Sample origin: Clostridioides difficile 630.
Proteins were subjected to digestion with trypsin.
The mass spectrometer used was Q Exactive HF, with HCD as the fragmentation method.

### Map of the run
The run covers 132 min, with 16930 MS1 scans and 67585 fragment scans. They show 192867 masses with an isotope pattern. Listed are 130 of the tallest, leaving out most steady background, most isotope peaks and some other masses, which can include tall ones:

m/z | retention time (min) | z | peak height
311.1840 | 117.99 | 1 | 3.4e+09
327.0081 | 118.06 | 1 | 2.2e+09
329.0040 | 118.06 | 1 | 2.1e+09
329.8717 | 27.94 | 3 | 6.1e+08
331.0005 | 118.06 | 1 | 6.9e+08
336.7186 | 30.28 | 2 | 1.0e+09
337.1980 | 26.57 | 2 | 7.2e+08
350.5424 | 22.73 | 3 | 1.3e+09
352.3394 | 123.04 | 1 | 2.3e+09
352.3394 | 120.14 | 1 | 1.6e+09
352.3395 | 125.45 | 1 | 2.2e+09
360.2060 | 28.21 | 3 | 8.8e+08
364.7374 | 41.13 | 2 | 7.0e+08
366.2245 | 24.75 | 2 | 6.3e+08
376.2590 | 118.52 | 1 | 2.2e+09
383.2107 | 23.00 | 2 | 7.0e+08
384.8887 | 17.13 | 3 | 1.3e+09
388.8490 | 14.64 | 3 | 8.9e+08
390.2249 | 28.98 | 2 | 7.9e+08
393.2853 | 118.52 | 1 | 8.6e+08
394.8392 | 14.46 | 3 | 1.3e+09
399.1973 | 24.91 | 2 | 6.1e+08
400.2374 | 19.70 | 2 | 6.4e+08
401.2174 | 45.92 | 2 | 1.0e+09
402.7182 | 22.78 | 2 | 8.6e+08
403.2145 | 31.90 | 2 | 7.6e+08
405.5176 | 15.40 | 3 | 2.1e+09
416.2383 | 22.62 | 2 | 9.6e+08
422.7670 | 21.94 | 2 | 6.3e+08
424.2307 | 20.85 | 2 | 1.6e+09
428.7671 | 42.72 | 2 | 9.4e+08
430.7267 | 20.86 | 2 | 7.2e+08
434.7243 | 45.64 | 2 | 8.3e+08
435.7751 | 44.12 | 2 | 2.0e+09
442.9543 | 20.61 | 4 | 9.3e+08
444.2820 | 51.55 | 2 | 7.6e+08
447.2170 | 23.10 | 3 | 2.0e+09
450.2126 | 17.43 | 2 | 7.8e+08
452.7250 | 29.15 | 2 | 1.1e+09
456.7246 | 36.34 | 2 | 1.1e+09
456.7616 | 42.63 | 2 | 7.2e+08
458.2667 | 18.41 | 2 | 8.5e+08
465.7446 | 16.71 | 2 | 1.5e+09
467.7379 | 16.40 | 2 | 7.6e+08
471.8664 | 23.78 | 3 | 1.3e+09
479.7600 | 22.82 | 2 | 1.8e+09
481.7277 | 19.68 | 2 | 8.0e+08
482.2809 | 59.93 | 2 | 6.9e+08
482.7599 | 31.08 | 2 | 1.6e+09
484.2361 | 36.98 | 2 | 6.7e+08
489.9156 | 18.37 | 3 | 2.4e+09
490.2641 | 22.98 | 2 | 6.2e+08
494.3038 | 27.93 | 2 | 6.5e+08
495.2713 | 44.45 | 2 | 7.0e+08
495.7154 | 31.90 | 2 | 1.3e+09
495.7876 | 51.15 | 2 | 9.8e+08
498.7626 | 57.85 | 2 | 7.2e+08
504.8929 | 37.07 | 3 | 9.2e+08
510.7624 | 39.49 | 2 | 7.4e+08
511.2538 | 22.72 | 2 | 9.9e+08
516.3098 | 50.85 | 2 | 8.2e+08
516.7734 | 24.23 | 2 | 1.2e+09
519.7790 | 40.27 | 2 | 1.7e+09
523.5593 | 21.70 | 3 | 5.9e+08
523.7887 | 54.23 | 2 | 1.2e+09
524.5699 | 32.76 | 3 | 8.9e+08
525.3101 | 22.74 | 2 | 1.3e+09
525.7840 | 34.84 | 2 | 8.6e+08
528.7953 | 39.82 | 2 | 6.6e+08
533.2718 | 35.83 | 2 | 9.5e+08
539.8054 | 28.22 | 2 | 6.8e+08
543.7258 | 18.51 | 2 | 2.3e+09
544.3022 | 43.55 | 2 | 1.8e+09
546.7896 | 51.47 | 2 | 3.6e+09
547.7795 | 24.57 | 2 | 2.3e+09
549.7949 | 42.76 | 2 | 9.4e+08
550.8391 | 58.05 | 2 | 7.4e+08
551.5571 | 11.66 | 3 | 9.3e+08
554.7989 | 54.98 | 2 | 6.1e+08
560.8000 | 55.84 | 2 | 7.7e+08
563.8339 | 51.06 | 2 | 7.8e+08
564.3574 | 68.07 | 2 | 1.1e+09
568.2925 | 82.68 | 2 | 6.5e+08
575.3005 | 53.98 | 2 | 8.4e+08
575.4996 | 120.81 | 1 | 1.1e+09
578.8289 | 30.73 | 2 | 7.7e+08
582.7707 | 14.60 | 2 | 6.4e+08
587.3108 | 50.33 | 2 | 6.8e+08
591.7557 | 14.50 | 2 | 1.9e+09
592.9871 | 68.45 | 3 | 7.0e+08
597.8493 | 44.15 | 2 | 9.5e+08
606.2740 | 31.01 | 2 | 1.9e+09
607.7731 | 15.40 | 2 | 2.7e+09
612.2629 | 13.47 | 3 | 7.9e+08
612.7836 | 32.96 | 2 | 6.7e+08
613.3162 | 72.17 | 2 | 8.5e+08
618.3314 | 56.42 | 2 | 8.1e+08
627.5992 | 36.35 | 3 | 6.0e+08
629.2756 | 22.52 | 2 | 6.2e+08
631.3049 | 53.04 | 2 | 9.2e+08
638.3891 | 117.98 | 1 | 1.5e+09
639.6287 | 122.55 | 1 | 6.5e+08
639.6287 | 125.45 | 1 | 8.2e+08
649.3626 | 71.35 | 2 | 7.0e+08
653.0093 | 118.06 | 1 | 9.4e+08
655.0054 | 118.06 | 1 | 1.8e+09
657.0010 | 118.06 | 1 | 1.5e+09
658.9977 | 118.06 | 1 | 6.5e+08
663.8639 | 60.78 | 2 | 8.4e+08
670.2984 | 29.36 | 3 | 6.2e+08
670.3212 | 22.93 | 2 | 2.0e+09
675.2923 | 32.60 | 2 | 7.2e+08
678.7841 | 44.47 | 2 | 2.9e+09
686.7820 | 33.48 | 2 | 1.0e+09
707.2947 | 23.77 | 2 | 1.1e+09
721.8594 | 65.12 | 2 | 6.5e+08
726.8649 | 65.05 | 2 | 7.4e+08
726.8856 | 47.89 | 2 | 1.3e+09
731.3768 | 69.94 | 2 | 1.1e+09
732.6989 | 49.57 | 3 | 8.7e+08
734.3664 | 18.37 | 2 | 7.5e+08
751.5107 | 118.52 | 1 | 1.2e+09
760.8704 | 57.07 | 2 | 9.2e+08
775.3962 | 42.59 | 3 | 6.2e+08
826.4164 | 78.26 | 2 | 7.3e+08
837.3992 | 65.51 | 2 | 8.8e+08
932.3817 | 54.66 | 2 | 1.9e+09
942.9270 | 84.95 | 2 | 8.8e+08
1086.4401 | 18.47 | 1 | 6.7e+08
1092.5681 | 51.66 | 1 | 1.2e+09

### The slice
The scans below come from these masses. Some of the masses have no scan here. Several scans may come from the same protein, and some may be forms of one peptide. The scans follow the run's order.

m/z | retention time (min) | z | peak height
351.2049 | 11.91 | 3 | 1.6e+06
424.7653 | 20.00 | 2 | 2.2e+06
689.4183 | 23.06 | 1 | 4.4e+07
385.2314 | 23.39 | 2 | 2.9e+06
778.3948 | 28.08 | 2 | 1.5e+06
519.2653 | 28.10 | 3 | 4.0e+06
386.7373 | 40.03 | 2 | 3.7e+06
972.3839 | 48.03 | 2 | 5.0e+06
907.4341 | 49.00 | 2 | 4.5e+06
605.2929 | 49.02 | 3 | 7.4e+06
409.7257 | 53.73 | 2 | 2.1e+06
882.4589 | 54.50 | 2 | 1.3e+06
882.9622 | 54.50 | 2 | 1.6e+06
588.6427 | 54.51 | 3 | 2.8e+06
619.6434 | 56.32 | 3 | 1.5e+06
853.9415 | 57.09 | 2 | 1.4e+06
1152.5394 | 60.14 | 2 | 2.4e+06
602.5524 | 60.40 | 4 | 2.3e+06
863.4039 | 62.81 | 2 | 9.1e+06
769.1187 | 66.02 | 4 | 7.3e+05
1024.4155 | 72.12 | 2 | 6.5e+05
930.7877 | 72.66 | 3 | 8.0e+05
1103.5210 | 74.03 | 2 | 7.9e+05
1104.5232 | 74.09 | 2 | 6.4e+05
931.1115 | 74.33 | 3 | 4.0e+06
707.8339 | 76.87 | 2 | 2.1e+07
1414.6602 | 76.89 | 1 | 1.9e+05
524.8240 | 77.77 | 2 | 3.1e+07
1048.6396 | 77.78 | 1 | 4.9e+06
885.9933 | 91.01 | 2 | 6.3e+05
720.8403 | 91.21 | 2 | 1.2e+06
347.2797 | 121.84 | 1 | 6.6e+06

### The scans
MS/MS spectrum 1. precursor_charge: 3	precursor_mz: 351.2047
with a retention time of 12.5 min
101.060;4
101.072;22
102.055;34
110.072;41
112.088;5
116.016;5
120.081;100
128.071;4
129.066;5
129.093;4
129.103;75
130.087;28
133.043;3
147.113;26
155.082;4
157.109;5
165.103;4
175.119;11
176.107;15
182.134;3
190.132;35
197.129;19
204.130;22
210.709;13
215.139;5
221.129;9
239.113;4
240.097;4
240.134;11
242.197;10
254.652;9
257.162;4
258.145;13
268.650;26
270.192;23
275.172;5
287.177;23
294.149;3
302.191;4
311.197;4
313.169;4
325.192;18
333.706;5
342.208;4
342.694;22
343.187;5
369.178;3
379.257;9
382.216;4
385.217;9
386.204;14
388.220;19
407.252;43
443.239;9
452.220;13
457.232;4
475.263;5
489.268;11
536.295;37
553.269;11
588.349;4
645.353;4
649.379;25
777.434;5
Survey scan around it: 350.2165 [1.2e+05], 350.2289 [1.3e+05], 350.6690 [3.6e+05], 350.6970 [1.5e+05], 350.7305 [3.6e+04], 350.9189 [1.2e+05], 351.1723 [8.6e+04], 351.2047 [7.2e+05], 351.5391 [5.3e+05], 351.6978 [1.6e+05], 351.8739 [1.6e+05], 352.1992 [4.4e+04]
Peak labels:
- 147.113: y1
- 275.172: y2
- 645.353: y5
- 270.192: b2
- 407.252: b3
- 204.130: b3²⁺
- 536.295: b4
- 268.650: b4²⁺
- 649.379: b5
- 325.192: b5²⁺
- 777.434: b6
- 129.103: y1-H2O
- 130.087: y1-NH3
- 257.162: y2-H2O
- 258.145: y2-NH3
- 385.217: y3-H2O
- 386.204: y3-NH3
- 242.197: a2
- 379.257: a3
- 101.072: imm. Q
- 102.055: imm. E
- 110.072: imm. H
- 112.088: imm. R-NH3
Suggested sequence: RLHELQQK
Match confidence: high, 99%

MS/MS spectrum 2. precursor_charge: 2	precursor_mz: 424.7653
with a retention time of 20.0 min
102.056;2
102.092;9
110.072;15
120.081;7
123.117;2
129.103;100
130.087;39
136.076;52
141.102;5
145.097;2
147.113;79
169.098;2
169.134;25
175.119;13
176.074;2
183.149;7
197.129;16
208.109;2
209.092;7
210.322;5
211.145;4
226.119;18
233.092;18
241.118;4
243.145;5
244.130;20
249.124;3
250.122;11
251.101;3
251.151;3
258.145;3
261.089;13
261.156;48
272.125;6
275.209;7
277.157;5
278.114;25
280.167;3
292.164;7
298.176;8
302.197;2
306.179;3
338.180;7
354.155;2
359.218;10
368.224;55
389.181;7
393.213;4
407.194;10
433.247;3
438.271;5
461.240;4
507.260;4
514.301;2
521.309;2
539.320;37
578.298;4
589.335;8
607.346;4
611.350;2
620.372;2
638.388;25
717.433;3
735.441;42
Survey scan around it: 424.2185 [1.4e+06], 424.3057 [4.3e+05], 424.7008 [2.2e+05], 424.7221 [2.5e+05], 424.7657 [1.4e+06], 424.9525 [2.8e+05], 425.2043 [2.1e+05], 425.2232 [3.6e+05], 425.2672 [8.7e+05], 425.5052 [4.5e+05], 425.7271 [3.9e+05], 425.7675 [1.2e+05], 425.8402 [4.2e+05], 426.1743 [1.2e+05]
Peak labels:
- 147.113: y1
- 275.209: y2
- 438.271: y3
- 539.320: y4
- 638.388: y5
- 735.441: y6
- 368.224: y6²⁺
- 211.145: b2
- 129.103: y1-H2O
- 130.087: y1-NH3
- 521.309: y4-H2O
- 261.156: y4-H2O²⁺
- 620.372: y5-H2O
- 717.433: y6-H2O
- 359.218: y6-H2O²⁺
- 183.149: a2
- 169.134: int. PV-CO
- 197.129: int. PV
- 280.167: int. PVT-H2O
- 292.164: int. YK
- 298.176: int. PVT
- 393.213: int. TYK
- 461.240: int. PVTY
- 589.335: int. PVTYK
- 136.076: imm. Y
Suggested sequence: IPVTYKK
Match confidence: fairly high, 95%

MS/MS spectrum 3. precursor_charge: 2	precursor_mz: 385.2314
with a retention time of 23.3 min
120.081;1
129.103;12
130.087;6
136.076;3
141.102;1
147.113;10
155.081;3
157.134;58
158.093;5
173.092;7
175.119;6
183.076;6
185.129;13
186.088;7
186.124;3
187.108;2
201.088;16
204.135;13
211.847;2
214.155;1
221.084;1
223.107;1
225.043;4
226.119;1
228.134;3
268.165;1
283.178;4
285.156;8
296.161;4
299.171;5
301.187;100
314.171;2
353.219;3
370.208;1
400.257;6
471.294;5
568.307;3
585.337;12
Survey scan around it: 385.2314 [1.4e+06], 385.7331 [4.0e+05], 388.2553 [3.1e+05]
Peak labels:
- 147.113: y1
- 204.135: y2
- 301.187: y3
- 400.257: y4
- 471.294: y5
- 585.337: y6
- 185.129: b2
- 299.171: b3
- 370.208: b4
- 129.103: y1-H2O
- 130.087: y1-NH3
- 186.124: y2-H2O
- 187.108: y2-NH3
- 283.178: y3-H2O
- 568.307: y6-NH3
- 157.134: a2
- 155.081: int. PG
- 158.093: int. NA-CO
- 186.088: int. NA
- 228.134: int. LN
- 268.165: int. AVP
- 285.156: int. NAV
Suggested sequence: ALNAVPGK
Match confidence: high, 99%

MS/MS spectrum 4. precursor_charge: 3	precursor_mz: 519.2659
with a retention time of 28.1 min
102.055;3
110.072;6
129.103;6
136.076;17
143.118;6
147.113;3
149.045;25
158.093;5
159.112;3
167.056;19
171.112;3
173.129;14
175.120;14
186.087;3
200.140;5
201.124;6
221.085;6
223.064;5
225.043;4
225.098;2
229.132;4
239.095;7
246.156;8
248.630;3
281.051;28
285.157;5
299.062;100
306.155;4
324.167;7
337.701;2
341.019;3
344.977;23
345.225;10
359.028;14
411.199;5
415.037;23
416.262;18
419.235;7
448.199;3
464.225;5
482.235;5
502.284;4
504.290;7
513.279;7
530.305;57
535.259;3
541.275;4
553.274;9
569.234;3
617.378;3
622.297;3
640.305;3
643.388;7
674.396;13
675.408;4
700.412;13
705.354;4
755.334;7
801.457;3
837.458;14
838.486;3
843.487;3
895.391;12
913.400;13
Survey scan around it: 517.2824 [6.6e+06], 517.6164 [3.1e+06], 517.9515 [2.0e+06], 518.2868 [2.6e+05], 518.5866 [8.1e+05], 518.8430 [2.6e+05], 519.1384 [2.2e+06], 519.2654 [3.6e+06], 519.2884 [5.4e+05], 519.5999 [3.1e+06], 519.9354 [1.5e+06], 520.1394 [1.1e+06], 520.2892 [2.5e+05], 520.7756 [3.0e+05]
Peak labels:
- 175.120: y1
- 246.156: y2
- 345.225: y3
- 416.262: y4
- 530.305: y5
- 643.388: y6
- 700.412: y7
- 801.457: y8
- 324.167: b3
- 411.199: b4
- 482.235: b5
- 553.274: b6
- 640.305: b7
- 755.334: b8
- 913.400: b10
- 158.093: y1-NH3
- 229.132: y2-NH3
- 513.279: y5-NH3
- 306.155: b3-H2O
- 464.225: b5-H2O
- 535.259: b6-H2O
- 622.297: b7-H2O
- 895.391: b10-H2O
- 448.199: b10-H2O²⁺
- 159.112: a2
- 285.157: int. GIN
- 110.072: imm. H
Suggested sequence: SVHSAASDTGINAVAR
Match confidence: high, 99%

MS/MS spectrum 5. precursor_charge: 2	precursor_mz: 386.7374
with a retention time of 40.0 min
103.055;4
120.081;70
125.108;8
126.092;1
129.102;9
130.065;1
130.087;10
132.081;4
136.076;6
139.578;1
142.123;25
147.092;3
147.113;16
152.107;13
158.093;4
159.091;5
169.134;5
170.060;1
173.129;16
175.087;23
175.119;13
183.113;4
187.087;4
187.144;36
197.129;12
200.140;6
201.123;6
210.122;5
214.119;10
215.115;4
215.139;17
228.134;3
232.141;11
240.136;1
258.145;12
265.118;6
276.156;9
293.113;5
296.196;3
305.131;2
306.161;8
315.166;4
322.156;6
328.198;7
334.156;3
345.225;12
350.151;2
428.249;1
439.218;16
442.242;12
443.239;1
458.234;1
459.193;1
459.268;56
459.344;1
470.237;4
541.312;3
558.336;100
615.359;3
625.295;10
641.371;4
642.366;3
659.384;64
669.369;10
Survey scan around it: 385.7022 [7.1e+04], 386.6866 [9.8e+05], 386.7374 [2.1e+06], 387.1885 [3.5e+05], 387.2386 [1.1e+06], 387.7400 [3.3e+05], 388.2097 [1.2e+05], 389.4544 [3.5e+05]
Peak labels:
- 175.119: y1
- 232.141: y2
- 345.225: y3
- 459.268: y4
- 558.336: y5
- 659.384: y6
- 215.139: b2
- 428.249: b4
- 158.093: y1-NH3
- 215.115: y2-NH3
- 328.198: y3-NH3
- 442.242: y4-NH3
- 541.312: y5-NH3
- 641.371: y6-H2O
- 197.129: b2-H2O
- 296.196: b3-H2O
- 187.144: a2
- 173.129: int. TV-CO
- 183.113: int. TV-H2O
- 200.140: int. NI-CO
- 201.123: int. TV
- 214.119: int. VN
- 228.134: int. NI
- 315.166: int. TVN
Suggested sequence: LTVNIGR
Match confidence: high, 99%

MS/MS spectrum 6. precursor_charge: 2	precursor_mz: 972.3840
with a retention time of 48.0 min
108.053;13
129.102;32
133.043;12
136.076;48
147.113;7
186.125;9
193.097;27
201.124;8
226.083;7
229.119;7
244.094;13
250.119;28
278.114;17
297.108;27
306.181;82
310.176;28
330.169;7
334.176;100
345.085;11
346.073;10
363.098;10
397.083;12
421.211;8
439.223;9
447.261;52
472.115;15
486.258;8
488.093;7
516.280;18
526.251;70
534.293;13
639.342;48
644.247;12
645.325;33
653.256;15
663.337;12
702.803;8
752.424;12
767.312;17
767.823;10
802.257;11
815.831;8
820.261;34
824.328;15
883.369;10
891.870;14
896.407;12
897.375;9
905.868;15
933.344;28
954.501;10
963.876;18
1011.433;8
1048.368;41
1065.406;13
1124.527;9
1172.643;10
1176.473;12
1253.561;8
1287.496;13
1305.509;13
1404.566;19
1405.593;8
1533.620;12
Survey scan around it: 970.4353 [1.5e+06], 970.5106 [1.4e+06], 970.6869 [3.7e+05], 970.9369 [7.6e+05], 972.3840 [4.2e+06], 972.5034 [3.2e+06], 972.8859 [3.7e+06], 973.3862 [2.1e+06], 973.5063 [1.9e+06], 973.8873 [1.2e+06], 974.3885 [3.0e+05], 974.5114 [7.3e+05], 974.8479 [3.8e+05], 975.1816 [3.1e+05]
Peak labels:
- 297.108: y2
- 896.407: y7
- 1011.433: y8
- 1124.527: y9
- 1253.561: y10
- 346.073: b3
- 820.261: b7
- 933.344: b8
- 1048.368: b9
- 1176.473: b10
- 1305.509: b11
- 653.256: b11²⁺
- 1404.566: b12
- 702.803: b12²⁺
- 1533.620: b13
- 767.312: b13²⁺
- 824.328: b14²⁺
- 905.868: b15²⁺
- 891.870: y15-H2O²⁺
- 488.093: b4-H2O
- 802.257: b7-H2O
- 1287.496: b11-H2O
- 644.247: b11-H2O²⁺
- 815.831: b14-NH3²⁺
- 963.876: p-NH3²⁺
- 345.085: int. DSC(+57.02)-H2O
- 363.098: int. DSC(+57.02)
- 486.258: int. KELD
- 133.043: imm. C(cam)
- 136.076: imm. Y
Suggested sequence: C(+39.99)DSC(+57.02)GKELDKEVENYD
Match confidence: medium, 70%

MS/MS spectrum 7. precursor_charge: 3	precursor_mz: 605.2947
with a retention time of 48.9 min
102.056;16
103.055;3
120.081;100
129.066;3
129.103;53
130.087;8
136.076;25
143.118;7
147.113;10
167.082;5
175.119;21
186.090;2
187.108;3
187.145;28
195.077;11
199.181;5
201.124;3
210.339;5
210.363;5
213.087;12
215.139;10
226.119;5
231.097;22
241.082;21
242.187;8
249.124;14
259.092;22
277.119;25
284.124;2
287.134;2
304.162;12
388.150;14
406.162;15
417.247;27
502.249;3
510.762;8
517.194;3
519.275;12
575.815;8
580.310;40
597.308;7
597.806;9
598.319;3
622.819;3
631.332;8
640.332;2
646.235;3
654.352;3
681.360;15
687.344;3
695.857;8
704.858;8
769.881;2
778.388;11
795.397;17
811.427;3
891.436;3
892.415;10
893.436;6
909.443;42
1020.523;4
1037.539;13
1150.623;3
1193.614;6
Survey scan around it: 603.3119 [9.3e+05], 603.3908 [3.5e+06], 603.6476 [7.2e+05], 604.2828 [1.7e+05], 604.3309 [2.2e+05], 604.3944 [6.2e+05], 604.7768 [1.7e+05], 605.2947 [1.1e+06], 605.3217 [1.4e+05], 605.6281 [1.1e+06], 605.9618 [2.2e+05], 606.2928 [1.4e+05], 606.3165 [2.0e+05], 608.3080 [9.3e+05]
Peak labels:
- 175.119: y1
- 304.162: y2
- 417.247: y3
- 580.310: y4
- 681.360: y5
- 795.397: y6
- 909.443: y7
- 1037.539: y8
- 519.275: y8²⁺
- 1150.623: y9
- 575.815: y9²⁺
- 640.332: y10²⁺
- 704.858: y11²⁺
- 778.388: y12²⁺
- 259.092: b2
- 406.162: b3
- 287.134: y2-NH3
- 891.436: y7-H2O
- 892.415: y7-NH3
- 510.762: y8-NH3²⁺
- 631.332: y10-H2O²⁺
- 695.857: y11-H2O²⁺
- 769.881: y12-NH3²⁺
- 241.082: b2-H2O
- 388.150: b3-H2O
- 517.194: b4-H2O
- 646.235: b5-H2O
- 102.056: a1
- 231.097: a2
- 242.187: int. LK
- 249.124: int. EF-CO
- 277.119: int. EF
- 120.081: imm. F
- 136.076: imm. Y
Suggested sequence: EEFEELKNNTYIER
Match confidence: fairly high, 90%

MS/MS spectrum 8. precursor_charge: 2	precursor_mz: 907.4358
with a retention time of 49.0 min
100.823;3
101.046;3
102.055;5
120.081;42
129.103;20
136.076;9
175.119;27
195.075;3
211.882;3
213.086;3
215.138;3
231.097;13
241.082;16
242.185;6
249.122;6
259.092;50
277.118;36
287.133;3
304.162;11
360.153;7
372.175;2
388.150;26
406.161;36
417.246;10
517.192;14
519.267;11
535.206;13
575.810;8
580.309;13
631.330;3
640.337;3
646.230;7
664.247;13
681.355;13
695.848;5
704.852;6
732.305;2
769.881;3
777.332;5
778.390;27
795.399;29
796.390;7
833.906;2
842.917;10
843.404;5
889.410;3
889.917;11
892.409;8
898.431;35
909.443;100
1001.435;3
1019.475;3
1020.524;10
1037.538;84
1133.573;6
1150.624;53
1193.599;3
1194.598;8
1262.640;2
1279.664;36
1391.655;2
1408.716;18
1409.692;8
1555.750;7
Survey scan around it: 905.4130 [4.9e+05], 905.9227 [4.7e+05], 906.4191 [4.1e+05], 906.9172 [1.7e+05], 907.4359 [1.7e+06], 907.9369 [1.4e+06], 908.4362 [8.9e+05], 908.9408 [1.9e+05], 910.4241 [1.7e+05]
Same neutral mass as scan 7, at another charge and at about the same time. Shared peaks include that scan's y7, y8, y8²⁺, y9, y9²⁺, y10²⁺, y11²⁺ and y12²⁺.
Peak labels:
- 175.119: y1
- 304.162: y2
- 417.246: y3
- 580.309: y4
- 681.355: y5
- 795.399: y6
- 909.443: y7
- 1037.538: y8
- 519.267: y8²⁺
- 1150.624: y9
- 575.810: y9²⁺
- 1279.664: y10
- 640.337: y10²⁺
- 1408.716: y11
- 704.852: y11²⁺
- 778.390: y12²⁺
- 842.917: y13²⁺
- 259.092: b2
- 406.161: b3
- 535.206: b4
- 664.247: b5
- 777.332: b6
- 1019.475: b8
- 287.133: y2-NH3
- 892.409: y7-NH3
- 1262.640: y10-NH3
- 631.330: y10-H2O²⁺
- 695.848: y11-H2O²⁺
- 769.881: y12-NH3²⁺
- 833.906: y13-H2O²⁺
- 241.082: b2-H2O
- 388.150: b3-H2O
- 517.192: b4-H2O
- 646.230: b5-H2O
- 102.055: a1
- 231.097: a2
- 898.431: p-H2O²⁺
- 242.185: int. LK
- 249.122: int. EF-CO
- 277.118: int. EF
- 372.175: int. EEL
- 120.081: imm. F
- 136.076: imm. Y
Suggested sequence: EEFEELKNNTYIER
Match confidence: high, 99%

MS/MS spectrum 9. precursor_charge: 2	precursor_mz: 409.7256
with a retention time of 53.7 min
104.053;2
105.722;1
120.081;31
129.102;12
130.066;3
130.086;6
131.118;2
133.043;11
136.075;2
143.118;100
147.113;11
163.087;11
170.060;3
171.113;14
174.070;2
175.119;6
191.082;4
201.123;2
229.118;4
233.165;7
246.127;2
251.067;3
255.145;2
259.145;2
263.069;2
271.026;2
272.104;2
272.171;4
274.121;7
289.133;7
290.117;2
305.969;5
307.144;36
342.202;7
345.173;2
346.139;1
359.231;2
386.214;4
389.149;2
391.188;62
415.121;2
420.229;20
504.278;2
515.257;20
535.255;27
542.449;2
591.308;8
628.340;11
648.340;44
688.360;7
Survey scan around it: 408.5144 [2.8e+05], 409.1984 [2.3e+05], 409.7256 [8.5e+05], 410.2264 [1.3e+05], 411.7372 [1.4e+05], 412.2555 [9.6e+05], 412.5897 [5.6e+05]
Peak labels:
- 147.113: y1
- 307.144: y2
- 420.229: y3
- 535.255: y4
- 648.340: y5
- 171.113: b2
- 129.102: y1-H2O
- 130.086: y1-NH3
- 289.133: y2-H2O
- 290.117: y2-NH3
- 143.118: a2
- 201.123: int. LD-CO
- 229.118: int. LD
- 246.127: int. LC(+57.02)-CO
- 274.121: int. LC(+57.02)
- 342.202: int. ILD
- 389.149: int. DLC(+57.02)
- 133.043: imm. C(cam)
Suggested sequence: GILDLC(+57.02)K
Match confidence: fairly high, 90%

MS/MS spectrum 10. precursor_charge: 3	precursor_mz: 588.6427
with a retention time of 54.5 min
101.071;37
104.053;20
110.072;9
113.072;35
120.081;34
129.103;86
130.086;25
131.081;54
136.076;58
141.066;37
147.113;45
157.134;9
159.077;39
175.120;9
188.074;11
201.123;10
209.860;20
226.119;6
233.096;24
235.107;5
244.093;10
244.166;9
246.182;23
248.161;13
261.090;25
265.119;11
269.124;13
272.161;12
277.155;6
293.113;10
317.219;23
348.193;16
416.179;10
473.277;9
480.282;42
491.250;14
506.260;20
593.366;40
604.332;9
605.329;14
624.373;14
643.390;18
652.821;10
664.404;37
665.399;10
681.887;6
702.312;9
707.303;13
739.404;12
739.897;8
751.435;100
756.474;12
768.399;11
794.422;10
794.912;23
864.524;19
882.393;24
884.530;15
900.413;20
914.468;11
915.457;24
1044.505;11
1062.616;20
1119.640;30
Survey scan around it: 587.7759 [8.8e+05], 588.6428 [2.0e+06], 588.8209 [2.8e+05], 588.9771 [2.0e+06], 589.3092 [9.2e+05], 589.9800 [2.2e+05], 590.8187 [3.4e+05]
Peak labels:
- 147.113: y1
- 246.182: y2
- 317.219: y3
- 480.282: y4
- 593.366: y5
- 664.404: y6
- 751.435: y7
- 864.524: y8
- 1062.616: y10
- 1119.640: y11
- 624.373: y12²⁺
- 681.887: y13²⁺
- 739.404: y14²⁺
- 159.077: b2
- 702.312: b7
- 900.413: b9
- 129.103: y1-H2O
- 130.086: y1-NH3
- 794.422: y15-H2O²⁺
- 794.912: y15-NH3²⁺
- 141.066: b2-H2O
- 269.124: b3-H2O
- 882.393: b9-H2O
- 131.081: a2
- 201.123: int. IS
- 235.107: int. YA
- 244.093: int. QD
- 272.161: int. ISA
- 277.155: int. IY
- 348.193: int. AIY
- 416.179: int. DDKG
- 101.071: imm. Q
- 136.076: imm. Y
Suggested sequence: GTQDDKGPTISAIYAVK
Match confidence: high, 99%

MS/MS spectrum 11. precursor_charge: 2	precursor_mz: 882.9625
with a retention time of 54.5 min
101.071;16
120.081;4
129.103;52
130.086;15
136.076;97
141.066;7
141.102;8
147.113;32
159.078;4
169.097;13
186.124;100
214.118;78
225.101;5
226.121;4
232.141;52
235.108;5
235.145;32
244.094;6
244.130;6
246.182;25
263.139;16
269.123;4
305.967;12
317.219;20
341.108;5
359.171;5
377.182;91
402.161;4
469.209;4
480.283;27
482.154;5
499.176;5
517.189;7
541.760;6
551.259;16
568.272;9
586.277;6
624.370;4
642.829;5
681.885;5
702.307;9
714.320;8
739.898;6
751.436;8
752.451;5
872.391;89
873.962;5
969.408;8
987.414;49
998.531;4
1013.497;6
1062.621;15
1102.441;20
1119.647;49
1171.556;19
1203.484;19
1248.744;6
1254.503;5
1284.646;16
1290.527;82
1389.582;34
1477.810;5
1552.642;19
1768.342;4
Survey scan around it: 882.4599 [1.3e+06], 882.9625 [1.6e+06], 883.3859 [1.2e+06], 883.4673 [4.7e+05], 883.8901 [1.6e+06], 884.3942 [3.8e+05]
Peak labels:
- 147.113: y1
- 246.182: y2
- 317.219: y3
- 480.283: y4
- 751.436: y7
- 1062.621: y10
- 1119.647: y11
- 624.370: y12²⁺
- 681.885: y13²⁺
- 1477.810: y14
- 159.078: b2
- 402.161: b4
- 517.189: b5
- 702.307: b7
- 1013.497: b10
- 1171.556: b12
- 586.277: b12²⁺
- 1284.646: b13
- 642.829: b13²⁺
- 129.103: y1-H2O
- 130.086: y1-NH3
- 141.066: b2-H2O
- 269.123: b3-H2O
- 499.176: b5-H2O
- 541.760: b11-H2O²⁺
- 873.962: p-NH3²⁺
- 101.071: imm. Q
- 136.076: imm. Y
Suggested sequence: GTQDDKGPTISAIYAVK with an M+1 precursor
Match confidence: high, 99%

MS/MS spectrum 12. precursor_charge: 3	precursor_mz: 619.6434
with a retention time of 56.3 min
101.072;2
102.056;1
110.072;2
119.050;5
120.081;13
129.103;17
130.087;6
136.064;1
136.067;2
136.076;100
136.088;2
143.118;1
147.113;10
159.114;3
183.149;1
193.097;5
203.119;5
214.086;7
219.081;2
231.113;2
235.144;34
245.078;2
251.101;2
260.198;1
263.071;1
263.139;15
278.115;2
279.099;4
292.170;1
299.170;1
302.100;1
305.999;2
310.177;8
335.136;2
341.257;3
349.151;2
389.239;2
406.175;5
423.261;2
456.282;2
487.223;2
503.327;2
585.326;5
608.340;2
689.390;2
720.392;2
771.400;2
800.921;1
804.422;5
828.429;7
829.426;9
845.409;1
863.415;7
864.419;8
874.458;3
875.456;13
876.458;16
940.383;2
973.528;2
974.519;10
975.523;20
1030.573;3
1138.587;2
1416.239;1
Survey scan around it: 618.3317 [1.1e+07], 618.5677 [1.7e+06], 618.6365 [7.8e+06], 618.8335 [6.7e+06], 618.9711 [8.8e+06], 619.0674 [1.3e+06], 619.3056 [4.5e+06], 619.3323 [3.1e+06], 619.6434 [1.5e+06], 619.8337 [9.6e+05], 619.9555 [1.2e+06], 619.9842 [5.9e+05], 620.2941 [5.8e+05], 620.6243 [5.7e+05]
Peak labels:
- 147.113: y1
- 310.177: y2
- 423.261: y3
- 608.340: y5
- 771.400: y6
- 828.429: y7
- 341.257: b3
- 456.282: b4
- 585.326: b5
- 863.415: b7
- 129.103: y1-H2O
- 130.087: y1-NH3
- 845.409: b7-H2O
- 299.170: int. NAI
- 335.136: int. GYN
- 349.151: int. YNA
- 406.175: int. GYNA
- 102.056: imm. E
- 136.076: imm. Y
- 829.426: y7 iso1
- 864.419: b7 iso1
Suggested sequence: KIVDEYDYGYNAIYK with an M+3 precursor
Match confidence: high, 99%

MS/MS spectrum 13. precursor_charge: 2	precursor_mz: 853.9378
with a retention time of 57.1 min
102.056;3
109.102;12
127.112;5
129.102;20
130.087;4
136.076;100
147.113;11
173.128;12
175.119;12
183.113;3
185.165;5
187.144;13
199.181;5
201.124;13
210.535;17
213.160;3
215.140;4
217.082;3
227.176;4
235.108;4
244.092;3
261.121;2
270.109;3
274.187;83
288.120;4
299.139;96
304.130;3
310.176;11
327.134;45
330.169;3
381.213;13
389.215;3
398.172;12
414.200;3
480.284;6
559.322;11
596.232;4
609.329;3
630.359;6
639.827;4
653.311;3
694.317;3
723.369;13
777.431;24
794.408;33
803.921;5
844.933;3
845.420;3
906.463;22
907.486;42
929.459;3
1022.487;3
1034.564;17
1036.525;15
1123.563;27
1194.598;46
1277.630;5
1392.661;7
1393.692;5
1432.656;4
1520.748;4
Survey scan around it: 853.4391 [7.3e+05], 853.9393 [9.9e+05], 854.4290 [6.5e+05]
Peak labels:
- 175.119: y1
- 274.187: y2
- 389.215: y3
- 559.322: y5
- 630.359: y6
- 777.431: y7
- 906.463: y8
- 1034.564: y9
- 201.124: b2
- 929.459: b8
- 183.113: b2-H2O
- 173.128: a2
- 844.933: p-NH3²⁺
- 330.169: int. TID
- 102.056: imm. E
Suggested sequence: VTIDNEKEFAGIDVR with an M+1 precursor
Match confidence: high, 99%

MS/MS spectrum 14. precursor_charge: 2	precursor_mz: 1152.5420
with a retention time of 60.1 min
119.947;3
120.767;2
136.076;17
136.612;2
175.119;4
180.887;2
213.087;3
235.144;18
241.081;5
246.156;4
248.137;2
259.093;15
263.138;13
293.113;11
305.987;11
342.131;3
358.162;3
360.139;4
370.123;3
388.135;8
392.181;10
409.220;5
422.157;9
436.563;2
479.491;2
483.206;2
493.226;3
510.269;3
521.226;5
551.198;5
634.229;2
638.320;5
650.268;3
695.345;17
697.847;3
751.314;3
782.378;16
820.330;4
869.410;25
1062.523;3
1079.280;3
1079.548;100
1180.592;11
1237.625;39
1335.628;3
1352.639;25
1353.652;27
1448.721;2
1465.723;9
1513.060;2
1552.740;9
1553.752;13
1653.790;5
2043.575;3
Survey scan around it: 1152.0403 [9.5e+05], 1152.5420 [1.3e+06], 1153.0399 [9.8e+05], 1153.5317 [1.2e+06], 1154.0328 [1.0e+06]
Peak labels:
- 175.119: y1
- 246.156: y2
- 409.220: y3
- 510.269: y4
- 638.320: y6
- 695.345: y7
- 782.378: y8
- 869.410: y9
- 1079.548: y11
- 1180.592: y12
- 1237.625: y13
- 1352.639: y14
- 1465.723: y15
- 1552.740: y16
- 1653.790: y17
- 263.138: b2
- 392.181: b3
- 521.226: b4
- 650.268: b5
- 751.314: b6
- 1062.523: y11-NH3
- 1335.628: y14-NH3
- 1448.721: y15-NH3
- 820.330: b7-H2O
- 235.144: a2
- 493.226: a4
- 241.081: int. EE-H2O
- 259.093: int. EE
- 293.113: int. YE
- 342.131: int. EET-H2O
- 360.139: int. EET
- 370.123: int. EEE-H2O
- 388.135: int. EEE
- 422.157: int. YEE
- 551.198: int. YEEE
- 136.076: imm. Y
- 1353.652: y14 iso1
- 1553.752: y16 iso1
Suggested sequence: VYEEETSLDGTPLSSGGATYAR with an M+1 precursor
Match confidence: high, 99%

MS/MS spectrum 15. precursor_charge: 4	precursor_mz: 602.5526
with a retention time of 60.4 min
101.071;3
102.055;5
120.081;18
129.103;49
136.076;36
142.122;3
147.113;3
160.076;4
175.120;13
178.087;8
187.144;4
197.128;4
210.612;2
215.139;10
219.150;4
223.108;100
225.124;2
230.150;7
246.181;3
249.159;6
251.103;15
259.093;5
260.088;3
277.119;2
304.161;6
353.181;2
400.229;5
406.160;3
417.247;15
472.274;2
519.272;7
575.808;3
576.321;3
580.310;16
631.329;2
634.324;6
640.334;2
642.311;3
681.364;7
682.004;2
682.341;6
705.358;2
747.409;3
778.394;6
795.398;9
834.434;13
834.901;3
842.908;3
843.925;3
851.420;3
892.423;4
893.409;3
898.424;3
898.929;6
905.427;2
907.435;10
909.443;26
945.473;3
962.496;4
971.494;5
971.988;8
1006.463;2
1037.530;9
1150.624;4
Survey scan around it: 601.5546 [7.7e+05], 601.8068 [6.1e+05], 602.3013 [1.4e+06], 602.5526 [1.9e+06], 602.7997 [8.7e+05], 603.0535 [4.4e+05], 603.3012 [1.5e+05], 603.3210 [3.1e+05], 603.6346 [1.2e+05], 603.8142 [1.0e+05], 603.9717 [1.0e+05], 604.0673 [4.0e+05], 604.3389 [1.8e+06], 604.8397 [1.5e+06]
Peak labels:
- 175.120: y1
- 304.161: y2
- 417.247: y3
- 580.310: y4
- 681.364: y5
- 795.398: y6
- 909.443: y7
- 1037.530: y8
- 519.272: y8²⁺
- 1150.624: y9
- 575.808: y9²⁺
- 640.334: y10²⁺
- 778.394: y12²⁺
- 842.908: y13²⁺
- 907.435: y14²⁺
- 971.494: y15²⁺
- 251.103: b2
- 851.420: b7
- 892.423: y7-NH3
- 631.329: y10-H2O²⁺
- 898.424: y14-H2O²⁺
- 898.929: y14-NH3²⁺
- 705.358: b6-NH3
- 353.181: b6-NH3²⁺
- 905.427: b15-NH3²⁺
- 223.108: a2
- 187.144: int. LT-CO
- 197.128: int. LT-H2O
- 215.139: int. LT
- 230.150: int. TK
- 259.093: int. EE
- 277.119: int. EF
- 406.160: int. EEF
- 472.274: int. LTKE
- 102.055: imm. E
- 120.081: imm. F
- 136.076: imm. Y
- 971.988: y15²⁺ iso1
Suggested sequence: SYLTKEEFEELKNNTYIER with an M+1 precursor
Match confidence: high, 99%

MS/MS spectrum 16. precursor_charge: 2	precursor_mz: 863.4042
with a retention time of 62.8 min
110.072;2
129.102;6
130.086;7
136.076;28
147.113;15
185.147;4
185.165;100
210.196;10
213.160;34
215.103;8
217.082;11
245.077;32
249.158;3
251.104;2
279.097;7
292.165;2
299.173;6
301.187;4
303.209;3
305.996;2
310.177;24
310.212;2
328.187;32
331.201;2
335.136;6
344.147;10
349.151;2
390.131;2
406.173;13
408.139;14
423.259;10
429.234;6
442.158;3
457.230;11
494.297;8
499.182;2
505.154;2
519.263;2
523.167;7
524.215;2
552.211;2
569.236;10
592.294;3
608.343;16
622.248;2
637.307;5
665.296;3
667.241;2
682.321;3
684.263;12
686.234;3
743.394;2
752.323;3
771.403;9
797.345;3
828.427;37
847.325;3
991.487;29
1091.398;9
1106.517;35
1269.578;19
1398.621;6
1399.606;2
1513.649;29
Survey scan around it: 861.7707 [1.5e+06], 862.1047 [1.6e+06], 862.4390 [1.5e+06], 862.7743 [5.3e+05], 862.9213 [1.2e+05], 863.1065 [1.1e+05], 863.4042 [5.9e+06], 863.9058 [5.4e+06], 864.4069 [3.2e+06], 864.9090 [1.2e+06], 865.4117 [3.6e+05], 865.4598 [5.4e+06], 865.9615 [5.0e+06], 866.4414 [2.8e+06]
Peak labels:
- 147.113: y1
- 310.177: y2
- 423.259: y3
- 494.297: y4
- 608.343: y5
- 771.403: y6
- 828.427: y7
- 991.487: y8
- 1106.517: y9
- 1269.578: y10
- 1398.621: y11
- 1513.649: y12
- 213.160: b2
- 328.187: b3
- 457.230: b4
- 129.102: y1-H2O
- 130.086: y1-NH3
- 292.165: y2-H2O
- 1399.606: b12-NH3
- 185.165: a2
- 429.234: a4
- 215.103: int. VD
- 217.082: int. DE-CO
- 245.077: int. DE
- 251.104: int. YD-CO
- 279.097: int. YD
- 299.173: int. NAI
- 335.136: int. GYN
- 344.147: int. VDE
- 349.151: int. YNA
- 390.131: int. DEY-H2O
- 406.173: int. GYNA
- 408.139: int. DEY
- 442.158: int. YDY
- 499.182: int. YDYG
- 523.167: int. DEYD
- 136.076: imm. Y
Suggested sequence: IVDEYDYGYNAIYK
Match confidence: high, 99%

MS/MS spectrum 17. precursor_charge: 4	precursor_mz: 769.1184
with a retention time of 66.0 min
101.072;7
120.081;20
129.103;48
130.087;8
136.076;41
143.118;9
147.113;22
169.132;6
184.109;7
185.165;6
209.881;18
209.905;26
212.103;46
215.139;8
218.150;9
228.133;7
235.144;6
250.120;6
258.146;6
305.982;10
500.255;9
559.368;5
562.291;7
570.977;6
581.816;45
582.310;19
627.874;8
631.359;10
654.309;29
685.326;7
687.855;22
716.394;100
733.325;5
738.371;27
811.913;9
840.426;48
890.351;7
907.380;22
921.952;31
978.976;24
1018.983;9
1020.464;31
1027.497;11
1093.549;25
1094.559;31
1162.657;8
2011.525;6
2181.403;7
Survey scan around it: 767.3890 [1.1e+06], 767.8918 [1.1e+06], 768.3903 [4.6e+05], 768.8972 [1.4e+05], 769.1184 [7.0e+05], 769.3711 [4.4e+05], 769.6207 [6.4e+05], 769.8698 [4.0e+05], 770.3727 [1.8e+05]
Peak labels:
- 147.113: y1
- 562.291: y5
- 581.816: y10²⁺
- 687.855: y12²⁺
- 738.371: y13²⁺
- 811.913: y14²⁺
- 840.426: y15²⁺
- 921.952: y16²⁺
- 978.976: y17²⁺
- 1027.497: y18²⁺
- 907.380: b7
- 1020.464: b8
- 129.103: y1-H2O
- 130.087: y1-NH3
- 258.146: y2-H2O
- 1018.983: y18-NH3²⁺
- 890.351: b7-NH3
- 184.109: int. PN-CO
- 212.103: int. PN
- 215.139: int. IT
- 120.081: imm. F
- 136.076: imm. Y
Suggested sequence: YKENNEEIPNYGFTPDSRFPITNAEK
Match confidence: fairly high, 90%

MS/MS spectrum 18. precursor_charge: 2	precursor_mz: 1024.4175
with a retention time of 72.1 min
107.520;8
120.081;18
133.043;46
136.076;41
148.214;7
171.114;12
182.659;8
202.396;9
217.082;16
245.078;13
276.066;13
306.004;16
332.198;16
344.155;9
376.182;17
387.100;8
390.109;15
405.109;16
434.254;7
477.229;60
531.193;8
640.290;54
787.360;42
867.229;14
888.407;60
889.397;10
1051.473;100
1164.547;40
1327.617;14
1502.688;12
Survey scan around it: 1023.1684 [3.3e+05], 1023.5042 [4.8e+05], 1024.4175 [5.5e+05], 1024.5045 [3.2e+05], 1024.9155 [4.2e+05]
Peak labels:
- 376.182: y3
- 477.229: y4
- 640.290: y5
- 787.360: y6
- 888.407: y7
- 1051.473: y8
- 1164.547: y9
- 1327.617: y10
- 245.078: b2
- 405.109: b3
- 387.100: b3-H2O
- 217.082: a2
- 276.066: int. C(+57.02)D
- 390.109: int. C(+57.02)DN
- 120.081: imm. F
- 133.043: imm. C(cam)
- 136.076: imm. Y
Suggested sequence: DEC(+57.02)DNSYIYTFYTNDK
Match confidence: high, 99%

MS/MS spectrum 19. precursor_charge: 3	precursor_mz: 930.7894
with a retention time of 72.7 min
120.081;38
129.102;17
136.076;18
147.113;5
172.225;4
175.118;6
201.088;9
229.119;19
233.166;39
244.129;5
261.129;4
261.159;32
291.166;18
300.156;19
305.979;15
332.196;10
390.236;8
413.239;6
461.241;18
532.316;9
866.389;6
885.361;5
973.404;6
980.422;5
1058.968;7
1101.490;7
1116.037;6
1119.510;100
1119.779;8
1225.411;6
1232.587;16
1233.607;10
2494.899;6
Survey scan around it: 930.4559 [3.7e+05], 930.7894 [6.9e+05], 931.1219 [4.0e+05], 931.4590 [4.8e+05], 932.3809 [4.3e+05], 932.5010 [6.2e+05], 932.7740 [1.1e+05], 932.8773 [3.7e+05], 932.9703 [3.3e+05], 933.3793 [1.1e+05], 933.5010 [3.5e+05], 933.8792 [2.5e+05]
Peak labels:
- 147.113: y1
- 291.166: y3
- 390.236: y4
- 1119.510: y10
- 1232.587: y11
- 1058.968: y20²⁺
- 261.159: b2
- 332.196: b3
- 461.241: b4
- 129.102: y1-H2O
- 244.129: y5-H2O²⁺
- 1101.490: y10-H2O
- 233.166: a2
- 201.088: int. AE
- 229.119: int. EV
- 300.156: int. AEV
- 413.239: int. LAEV
- 120.081: imm. F
Suggested sequence: FLAEVIGEDANGNNIIPNC(+57.02)KDDVSGK with an M+1 precursor
Match confidence: fairly high, 90%

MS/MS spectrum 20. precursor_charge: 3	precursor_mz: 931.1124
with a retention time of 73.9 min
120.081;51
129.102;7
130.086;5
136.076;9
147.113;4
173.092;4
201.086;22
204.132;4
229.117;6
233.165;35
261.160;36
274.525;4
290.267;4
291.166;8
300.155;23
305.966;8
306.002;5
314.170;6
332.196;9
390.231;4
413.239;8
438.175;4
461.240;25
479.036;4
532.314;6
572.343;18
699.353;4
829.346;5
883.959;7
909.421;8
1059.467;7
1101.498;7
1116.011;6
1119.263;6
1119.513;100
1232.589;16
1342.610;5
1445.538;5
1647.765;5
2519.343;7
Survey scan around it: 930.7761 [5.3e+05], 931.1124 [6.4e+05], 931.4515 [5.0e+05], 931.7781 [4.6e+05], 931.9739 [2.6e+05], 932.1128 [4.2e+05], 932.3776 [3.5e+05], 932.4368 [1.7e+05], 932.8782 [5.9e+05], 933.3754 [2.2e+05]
Peak labels:
- 147.113: y1
- 204.132: y2
- 291.166: y3
- 390.231: y4
- 1119.513: y10
- 1232.589: y11
- 1059.467: y20²⁺
- 1116.011: y21²⁺
- 261.160: b2
- 332.196: b3
- 461.240: b4
- 129.102: y1-H2O
- 130.086: y1-NH3
- 1101.498: y10-H2O
- 233.165: a2
- 173.092: int. AE-CO
- 201.086: int. AE
- 229.117: int. EV
- 300.155: int. AEV
- 314.170: int. LAE
- 413.239: int. LAEV
- 120.081: imm. F
Suggested sequence: FLAEVIGEDAN(+0.98)GNNIIPNC(+57.02)KDDVSGK with an M+1 precursor
Match confidence: medium, 65%
Other contenders: FLAEVIGEDANGN(+0.98)NIIPNC(+57.02)KDDVSGK with an M+1 precursor (very low, 15%); FLAEVIGEDANGNN(+0.98)IIPNC(+57.02)KDDVSGK with an M+1 precursor (very low, 10%)

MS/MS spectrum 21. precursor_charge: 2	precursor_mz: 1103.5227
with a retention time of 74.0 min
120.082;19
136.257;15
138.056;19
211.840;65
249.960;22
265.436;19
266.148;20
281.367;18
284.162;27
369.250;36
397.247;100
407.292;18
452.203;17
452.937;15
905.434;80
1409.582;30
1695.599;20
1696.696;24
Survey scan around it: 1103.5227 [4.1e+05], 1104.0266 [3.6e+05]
Peak labels:
- 905.434: y8
- 1409.582: y12
- 1696.696: y15
- 397.247: b4
- 369.250: a4
- 266.148: int. PSV-H2O
- 284.162: int. PSV
- 120.082: imm. F
Suggested sequence: IPSVISEATENC(+57.02)PFGENVDK
Match confidence: low, 60%

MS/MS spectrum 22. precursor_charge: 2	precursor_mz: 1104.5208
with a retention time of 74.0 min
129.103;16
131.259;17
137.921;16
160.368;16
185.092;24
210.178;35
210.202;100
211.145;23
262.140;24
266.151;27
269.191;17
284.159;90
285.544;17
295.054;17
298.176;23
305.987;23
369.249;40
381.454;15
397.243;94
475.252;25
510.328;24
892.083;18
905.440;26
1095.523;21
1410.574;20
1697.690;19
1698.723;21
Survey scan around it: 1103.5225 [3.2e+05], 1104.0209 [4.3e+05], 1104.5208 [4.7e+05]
Peak labels:
- 262.140: y2
- 475.252: y4
- 905.440: y8
- 1410.574: y12
- 1697.690: y15
- 211.145: b2
- 298.176: b3
- 397.243: b4
- 510.328: b5
- 129.103: y1-H2O
- 369.249: a4
- 266.151: int. PSV-H2O
- 284.159: int. PSV
Suggested sequence: IPSVISEATEN(+0.98)C(+57.02)PFGENVDK with an M+1 precursor
Match confidence: medium, 80%
Other contenders: IPSVISEATENC(+57.02)PFGENVDK with an M+2 precursor (very low, 10%)
The extra dalton could be deamidation or an isotope peak.

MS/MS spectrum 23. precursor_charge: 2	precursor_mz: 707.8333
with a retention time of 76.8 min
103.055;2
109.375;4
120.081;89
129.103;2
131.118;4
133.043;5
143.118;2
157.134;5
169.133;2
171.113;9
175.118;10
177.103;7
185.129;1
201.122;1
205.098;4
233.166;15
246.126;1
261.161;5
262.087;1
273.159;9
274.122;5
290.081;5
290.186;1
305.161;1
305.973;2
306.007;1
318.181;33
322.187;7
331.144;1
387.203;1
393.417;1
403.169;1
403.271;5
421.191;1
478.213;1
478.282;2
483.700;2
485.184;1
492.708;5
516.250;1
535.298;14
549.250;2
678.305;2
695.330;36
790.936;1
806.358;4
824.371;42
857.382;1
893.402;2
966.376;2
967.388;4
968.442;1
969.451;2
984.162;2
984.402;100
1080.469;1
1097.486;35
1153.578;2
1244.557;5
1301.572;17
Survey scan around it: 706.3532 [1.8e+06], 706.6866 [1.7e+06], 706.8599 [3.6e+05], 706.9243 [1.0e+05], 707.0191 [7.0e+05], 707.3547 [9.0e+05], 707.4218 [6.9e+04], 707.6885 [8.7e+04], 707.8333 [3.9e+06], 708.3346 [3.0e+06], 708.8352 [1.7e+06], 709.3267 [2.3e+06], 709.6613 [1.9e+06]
Peak labels:
- 175.118: y1
- 322.187: y2
- 478.282: y4
- 535.298: y5
- 695.330: y6
- 824.371: y7
- 984.402: y8
- 492.708: y8²⁺
- 1097.486: y9
- 549.250: y9²⁺
- 1244.557: y10
- 1301.572: y11
- 171.113: b2
- 318.181: b3
- 305.161: y2-NH3
- 678.305: y6-NH3
- 806.358: y7-H2O
- 483.700: y8-H2O²⁺
- 1080.469: y9-NH3
- 143.118: a2
- 290.186: a3
- 177.103: int. GF-CO
- 205.098: int. GF
- 233.166: int. FL-CO
- 246.126: int. LC(+57.02)-CO
- 261.161: int. FL
- 262.087: int. C(+57.02)E-CO
- 274.122: int. LC(+57.02)
- 290.081: int. C(+57.02)E
- 421.191: int. FLC(+57.02)
- 478.213: int. GFLC(+57.02)
- 120.081: imm. F
- 133.043: imm. C(cam)
Suggested sequence: IGFLC(+57.02)EC(+57.02)GGVFR
Match confidence: high, 99%

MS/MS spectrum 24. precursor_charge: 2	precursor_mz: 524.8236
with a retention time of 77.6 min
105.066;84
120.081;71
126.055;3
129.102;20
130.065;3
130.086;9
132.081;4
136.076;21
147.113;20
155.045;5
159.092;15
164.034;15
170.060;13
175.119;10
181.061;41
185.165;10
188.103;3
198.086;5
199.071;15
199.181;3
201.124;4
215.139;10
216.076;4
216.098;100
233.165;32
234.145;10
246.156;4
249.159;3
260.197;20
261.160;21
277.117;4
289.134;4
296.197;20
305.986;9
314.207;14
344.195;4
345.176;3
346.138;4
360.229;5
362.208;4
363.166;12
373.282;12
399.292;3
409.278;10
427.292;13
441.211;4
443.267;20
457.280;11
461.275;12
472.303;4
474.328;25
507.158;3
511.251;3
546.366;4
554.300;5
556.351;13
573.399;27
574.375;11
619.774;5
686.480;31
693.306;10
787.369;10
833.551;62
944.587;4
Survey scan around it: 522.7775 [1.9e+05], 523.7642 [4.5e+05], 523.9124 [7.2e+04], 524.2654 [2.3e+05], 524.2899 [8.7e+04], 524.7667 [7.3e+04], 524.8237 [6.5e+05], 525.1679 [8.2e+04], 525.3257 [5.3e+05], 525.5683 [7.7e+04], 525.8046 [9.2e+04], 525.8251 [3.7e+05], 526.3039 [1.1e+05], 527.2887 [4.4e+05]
Peak labels:
- 147.113: y1
- 260.197: y2
- 373.282: y3
- 474.328: y4
- 573.399: y5
- 686.480: y6
- 833.551: y7
- 216.098: b2
- 363.166: b3
- 129.102: y1-H2O
- 130.086: y1-NH3
- 944.587: y8-NH3
- 472.303: y8-H2O²⁺
- 198.086: b2-H2O
- 199.071: b2-NH3
- 346.138: b3-NH3
- 188.103: a2
- 201.124: int. VT
- 215.139: int. TL
- 233.165: int. FI-CO
- 261.160: int. FI
- 296.197: int. IVT-H2O
- 314.207: int. IVT
- 360.229: int. FIV
- 427.292: int. IVTL
- 461.275: int. FIVT
- 120.081: imm. F
Suggested sequence: SQFIVTLIK
Match confidence: high, 99%

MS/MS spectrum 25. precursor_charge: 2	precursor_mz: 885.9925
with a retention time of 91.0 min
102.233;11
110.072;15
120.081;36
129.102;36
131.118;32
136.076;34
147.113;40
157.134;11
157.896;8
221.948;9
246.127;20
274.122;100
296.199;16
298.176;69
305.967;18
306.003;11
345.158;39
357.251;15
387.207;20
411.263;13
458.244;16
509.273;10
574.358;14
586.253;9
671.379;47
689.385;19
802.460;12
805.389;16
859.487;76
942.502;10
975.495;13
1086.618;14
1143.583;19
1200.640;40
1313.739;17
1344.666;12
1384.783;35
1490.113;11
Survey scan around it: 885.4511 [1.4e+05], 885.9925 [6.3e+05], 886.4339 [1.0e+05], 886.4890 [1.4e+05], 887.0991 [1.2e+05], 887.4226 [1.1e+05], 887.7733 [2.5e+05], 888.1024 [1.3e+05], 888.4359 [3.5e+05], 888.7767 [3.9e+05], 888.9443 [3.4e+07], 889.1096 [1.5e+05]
Peak labels:
- 147.113: y1
- 574.358: y5
- 689.385: y6
- 802.460: y7
- 859.487: y8
- 1086.618: y10
- 1313.739: y12
- 1384.783: y13
- 274.122: b2
- 387.207: b3
- 458.244: b4
- 129.102: y1-H2O
- 671.379: y6-H2O
- 246.127: a2
- 345.158: int. C(+57.02)IA
Suggested sequence: LC(+57.02)IALNNIGIDSNIIK
Match confidence: high, 99%

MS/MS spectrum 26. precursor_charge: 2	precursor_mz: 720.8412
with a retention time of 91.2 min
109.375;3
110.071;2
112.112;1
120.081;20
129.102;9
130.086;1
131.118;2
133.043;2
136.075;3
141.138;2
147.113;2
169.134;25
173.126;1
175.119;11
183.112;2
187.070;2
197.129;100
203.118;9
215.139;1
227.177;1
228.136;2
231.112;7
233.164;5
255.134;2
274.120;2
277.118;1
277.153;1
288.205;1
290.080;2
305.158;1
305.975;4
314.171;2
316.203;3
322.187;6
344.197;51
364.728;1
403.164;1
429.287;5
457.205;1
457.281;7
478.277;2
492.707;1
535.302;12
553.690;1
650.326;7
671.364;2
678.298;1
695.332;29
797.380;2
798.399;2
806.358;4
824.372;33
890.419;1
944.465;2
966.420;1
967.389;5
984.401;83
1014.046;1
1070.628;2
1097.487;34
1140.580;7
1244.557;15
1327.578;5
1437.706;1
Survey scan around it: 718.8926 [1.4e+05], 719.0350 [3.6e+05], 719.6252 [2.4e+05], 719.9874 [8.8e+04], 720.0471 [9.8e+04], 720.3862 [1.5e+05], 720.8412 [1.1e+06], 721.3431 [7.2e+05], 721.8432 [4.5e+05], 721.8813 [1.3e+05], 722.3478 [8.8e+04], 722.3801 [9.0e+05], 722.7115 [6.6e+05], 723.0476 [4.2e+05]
Against scan 23, the neutral mass is about 26.02 Da heavier. The peaks in common include that scan's y4, y5, y6, y7, y8, y8²⁺, y9 and y10. Shifted by that mass: scan 23's b2 to 197.129, b3 to 344.197.
Peak labels:
- 175.119: y1
- 322.187: y2
- 478.277: y4
- 535.302: y5
- 695.332: y6
- 824.372: y7
- 984.401: y8
- 492.707: y8²⁺
- 1097.487: y9
- 1244.557: y10
- 197.129: b2
- 344.197: b3
- 457.281: b4
- 305.158: y2-NH3
- 678.298: y6-NH3
- 806.358: y7-H2O
- 112.112: a1
- 169.134: a2
- 316.203: a3
- 429.287: a4
- 274.120: int. LC(+57.02)
- 290.080: int. C(+57.02)E
- 403.164: int. LC(+57.02)E
- 120.081: imm. F
- 133.043: imm. C(cam)
Suggested sequence: (+26.02)-IGFLC(+57.02)EC(+57.02)GGVFR
Match confidence: medium, 80%

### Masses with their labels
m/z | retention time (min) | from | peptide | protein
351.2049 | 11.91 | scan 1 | RLHELQQK | Uncharacterized protein (Q18A06)
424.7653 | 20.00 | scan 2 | IPVTYKK | Peptidase, M20A family (Q187T4)
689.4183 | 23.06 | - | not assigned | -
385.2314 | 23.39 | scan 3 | ALNAVPGK | Peptidase, M20A family (Q187T4)
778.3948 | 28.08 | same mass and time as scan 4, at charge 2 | SVHSAASDTGINAVAR | Peptidase, M20A family (Q187T4)
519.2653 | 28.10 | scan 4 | SVHSAASDTGINAVAR | Peptidase, M20A family (Q187T4)
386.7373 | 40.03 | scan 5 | LTVNIGR | Peptidase, M20A family (Q187T4)
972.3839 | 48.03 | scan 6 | C(+39.99)DSC(+57.02)GKELDKEVENYD (uncertain) | Uncharacterized protein (Q18A06), if the peptide is right
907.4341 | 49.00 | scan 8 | EEFEELKNNTYIER | Uncharacterized protein (Q18A06)
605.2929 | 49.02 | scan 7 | EEFEELKNNTYIER | Uncharacterized protein (Q18A06)
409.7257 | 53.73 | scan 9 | GILDLC(+57.02)K | Peptidase, M20A family (Q187T4)
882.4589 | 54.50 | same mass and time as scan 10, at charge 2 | GTQDDKGPTISAIYAVK | Peptidase, M20A family (Q187T4)
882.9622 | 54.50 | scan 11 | GTQDDKGPTISAIYAVK with an M+1 precursor | Peptidase, M20A family (Q187T4)
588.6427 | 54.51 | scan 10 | GTQDDKGPTISAIYAVK | Peptidase, M20A family (Q187T4)
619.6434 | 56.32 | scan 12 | KIVDEYDYGYNAIYK with an M+3 precursor | Uncharacterized protein (Q18A06)
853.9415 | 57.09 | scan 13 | VTIDNEKEFAGIDVR with an M+1 precursor | Peptidase, M20A family (Q187T4)
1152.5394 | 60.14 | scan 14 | VYEEETSLDGTPLSSGGATYAR with an M+1 precursor | Peptidase, M20A family (Q187T4)
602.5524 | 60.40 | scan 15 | SYLTKEEFEELKNNTYIER with an M+1 precursor | Uncharacterized protein (Q18A06)
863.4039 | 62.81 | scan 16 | IVDEYDYGYNAIYK | Uncharacterized protein (Q18A06)
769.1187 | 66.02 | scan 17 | YKENNEEIPNYGFTPDSRFPITNAEK | Peptidase, M20A family (Q187T4)
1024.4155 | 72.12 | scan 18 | DEC(+57.02)DNSYIYTFYTNDK | Uncharacterized protein (Q18A06)
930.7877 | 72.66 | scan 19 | FLAEVIGEDANGNNIIPNC(+57.02)KDDVSGK with an M+1 precursor | Peptidase, M20A family (Q187T4)
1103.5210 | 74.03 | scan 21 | IPSVISEATENC(+57.02)PFGENVDK (uncertain) | Peptidase, M20A family (Q187T4), if the peptide is right
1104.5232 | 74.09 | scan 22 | IPSVISEATEN(+0.98)C(+57.02)PFGENVDK with an M+1 precursor (uncertain) | Peptidase, M20A family (Q187T4)
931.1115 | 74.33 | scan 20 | FLAEVIGEDAN(+0.98)GNNIIPNC(+57.02)KDDVSGK with an M+1 precursor (uncertain) | Peptidase, M20A family (Q187T4)
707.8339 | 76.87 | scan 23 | IGFLC(+57.02)EC(+57.02)GGVFR | Uncharacterized protein (Q18A06)
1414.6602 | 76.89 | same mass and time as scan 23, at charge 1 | IGFLC(+57.02)EC(+57.02)GGVFR | Uncharacterized protein (Q18A06)
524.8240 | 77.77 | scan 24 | SQFIVTLIK | Uncharacterized protein (Q18A06)
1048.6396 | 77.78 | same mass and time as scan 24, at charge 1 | SQFIVTLIK | Uncharacterized protein (Q18A06)
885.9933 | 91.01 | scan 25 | LC(+57.02)IALNNIGIDSNIIK | Peptidase, M20A family (Q187T4)
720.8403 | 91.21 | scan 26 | (+26.02)-IGFLC(+57.02)EC(+57.02)GGVFR (uncertain) | Uncharacterized protein (Q18A06), if the peptide is right
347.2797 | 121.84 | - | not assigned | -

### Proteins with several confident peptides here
- Scans 1, 7, 8, 12, 15, 16, 18, 23 and 24: 8 peptides of Uncharacterized protein (CD630_08070, Q18A06). These scans cover residues 6-32, 37-52, 61-81 and 84-98 of its 114 residues. Scans 6 and 26 may belong here too.
- Scans 2, 3, 4, 5, 9, 10, 11, 13, 14, 17, 19, 20, 22 and 25: 12 peptides of Peptidase, M20A family (CD630_19720, Q187T4). These scans cover residues 26-45, 49-55, 115-131, 162-187, 209-216, 251-337 and 379-400 of its 448 residues. Scan 21 may belong here too.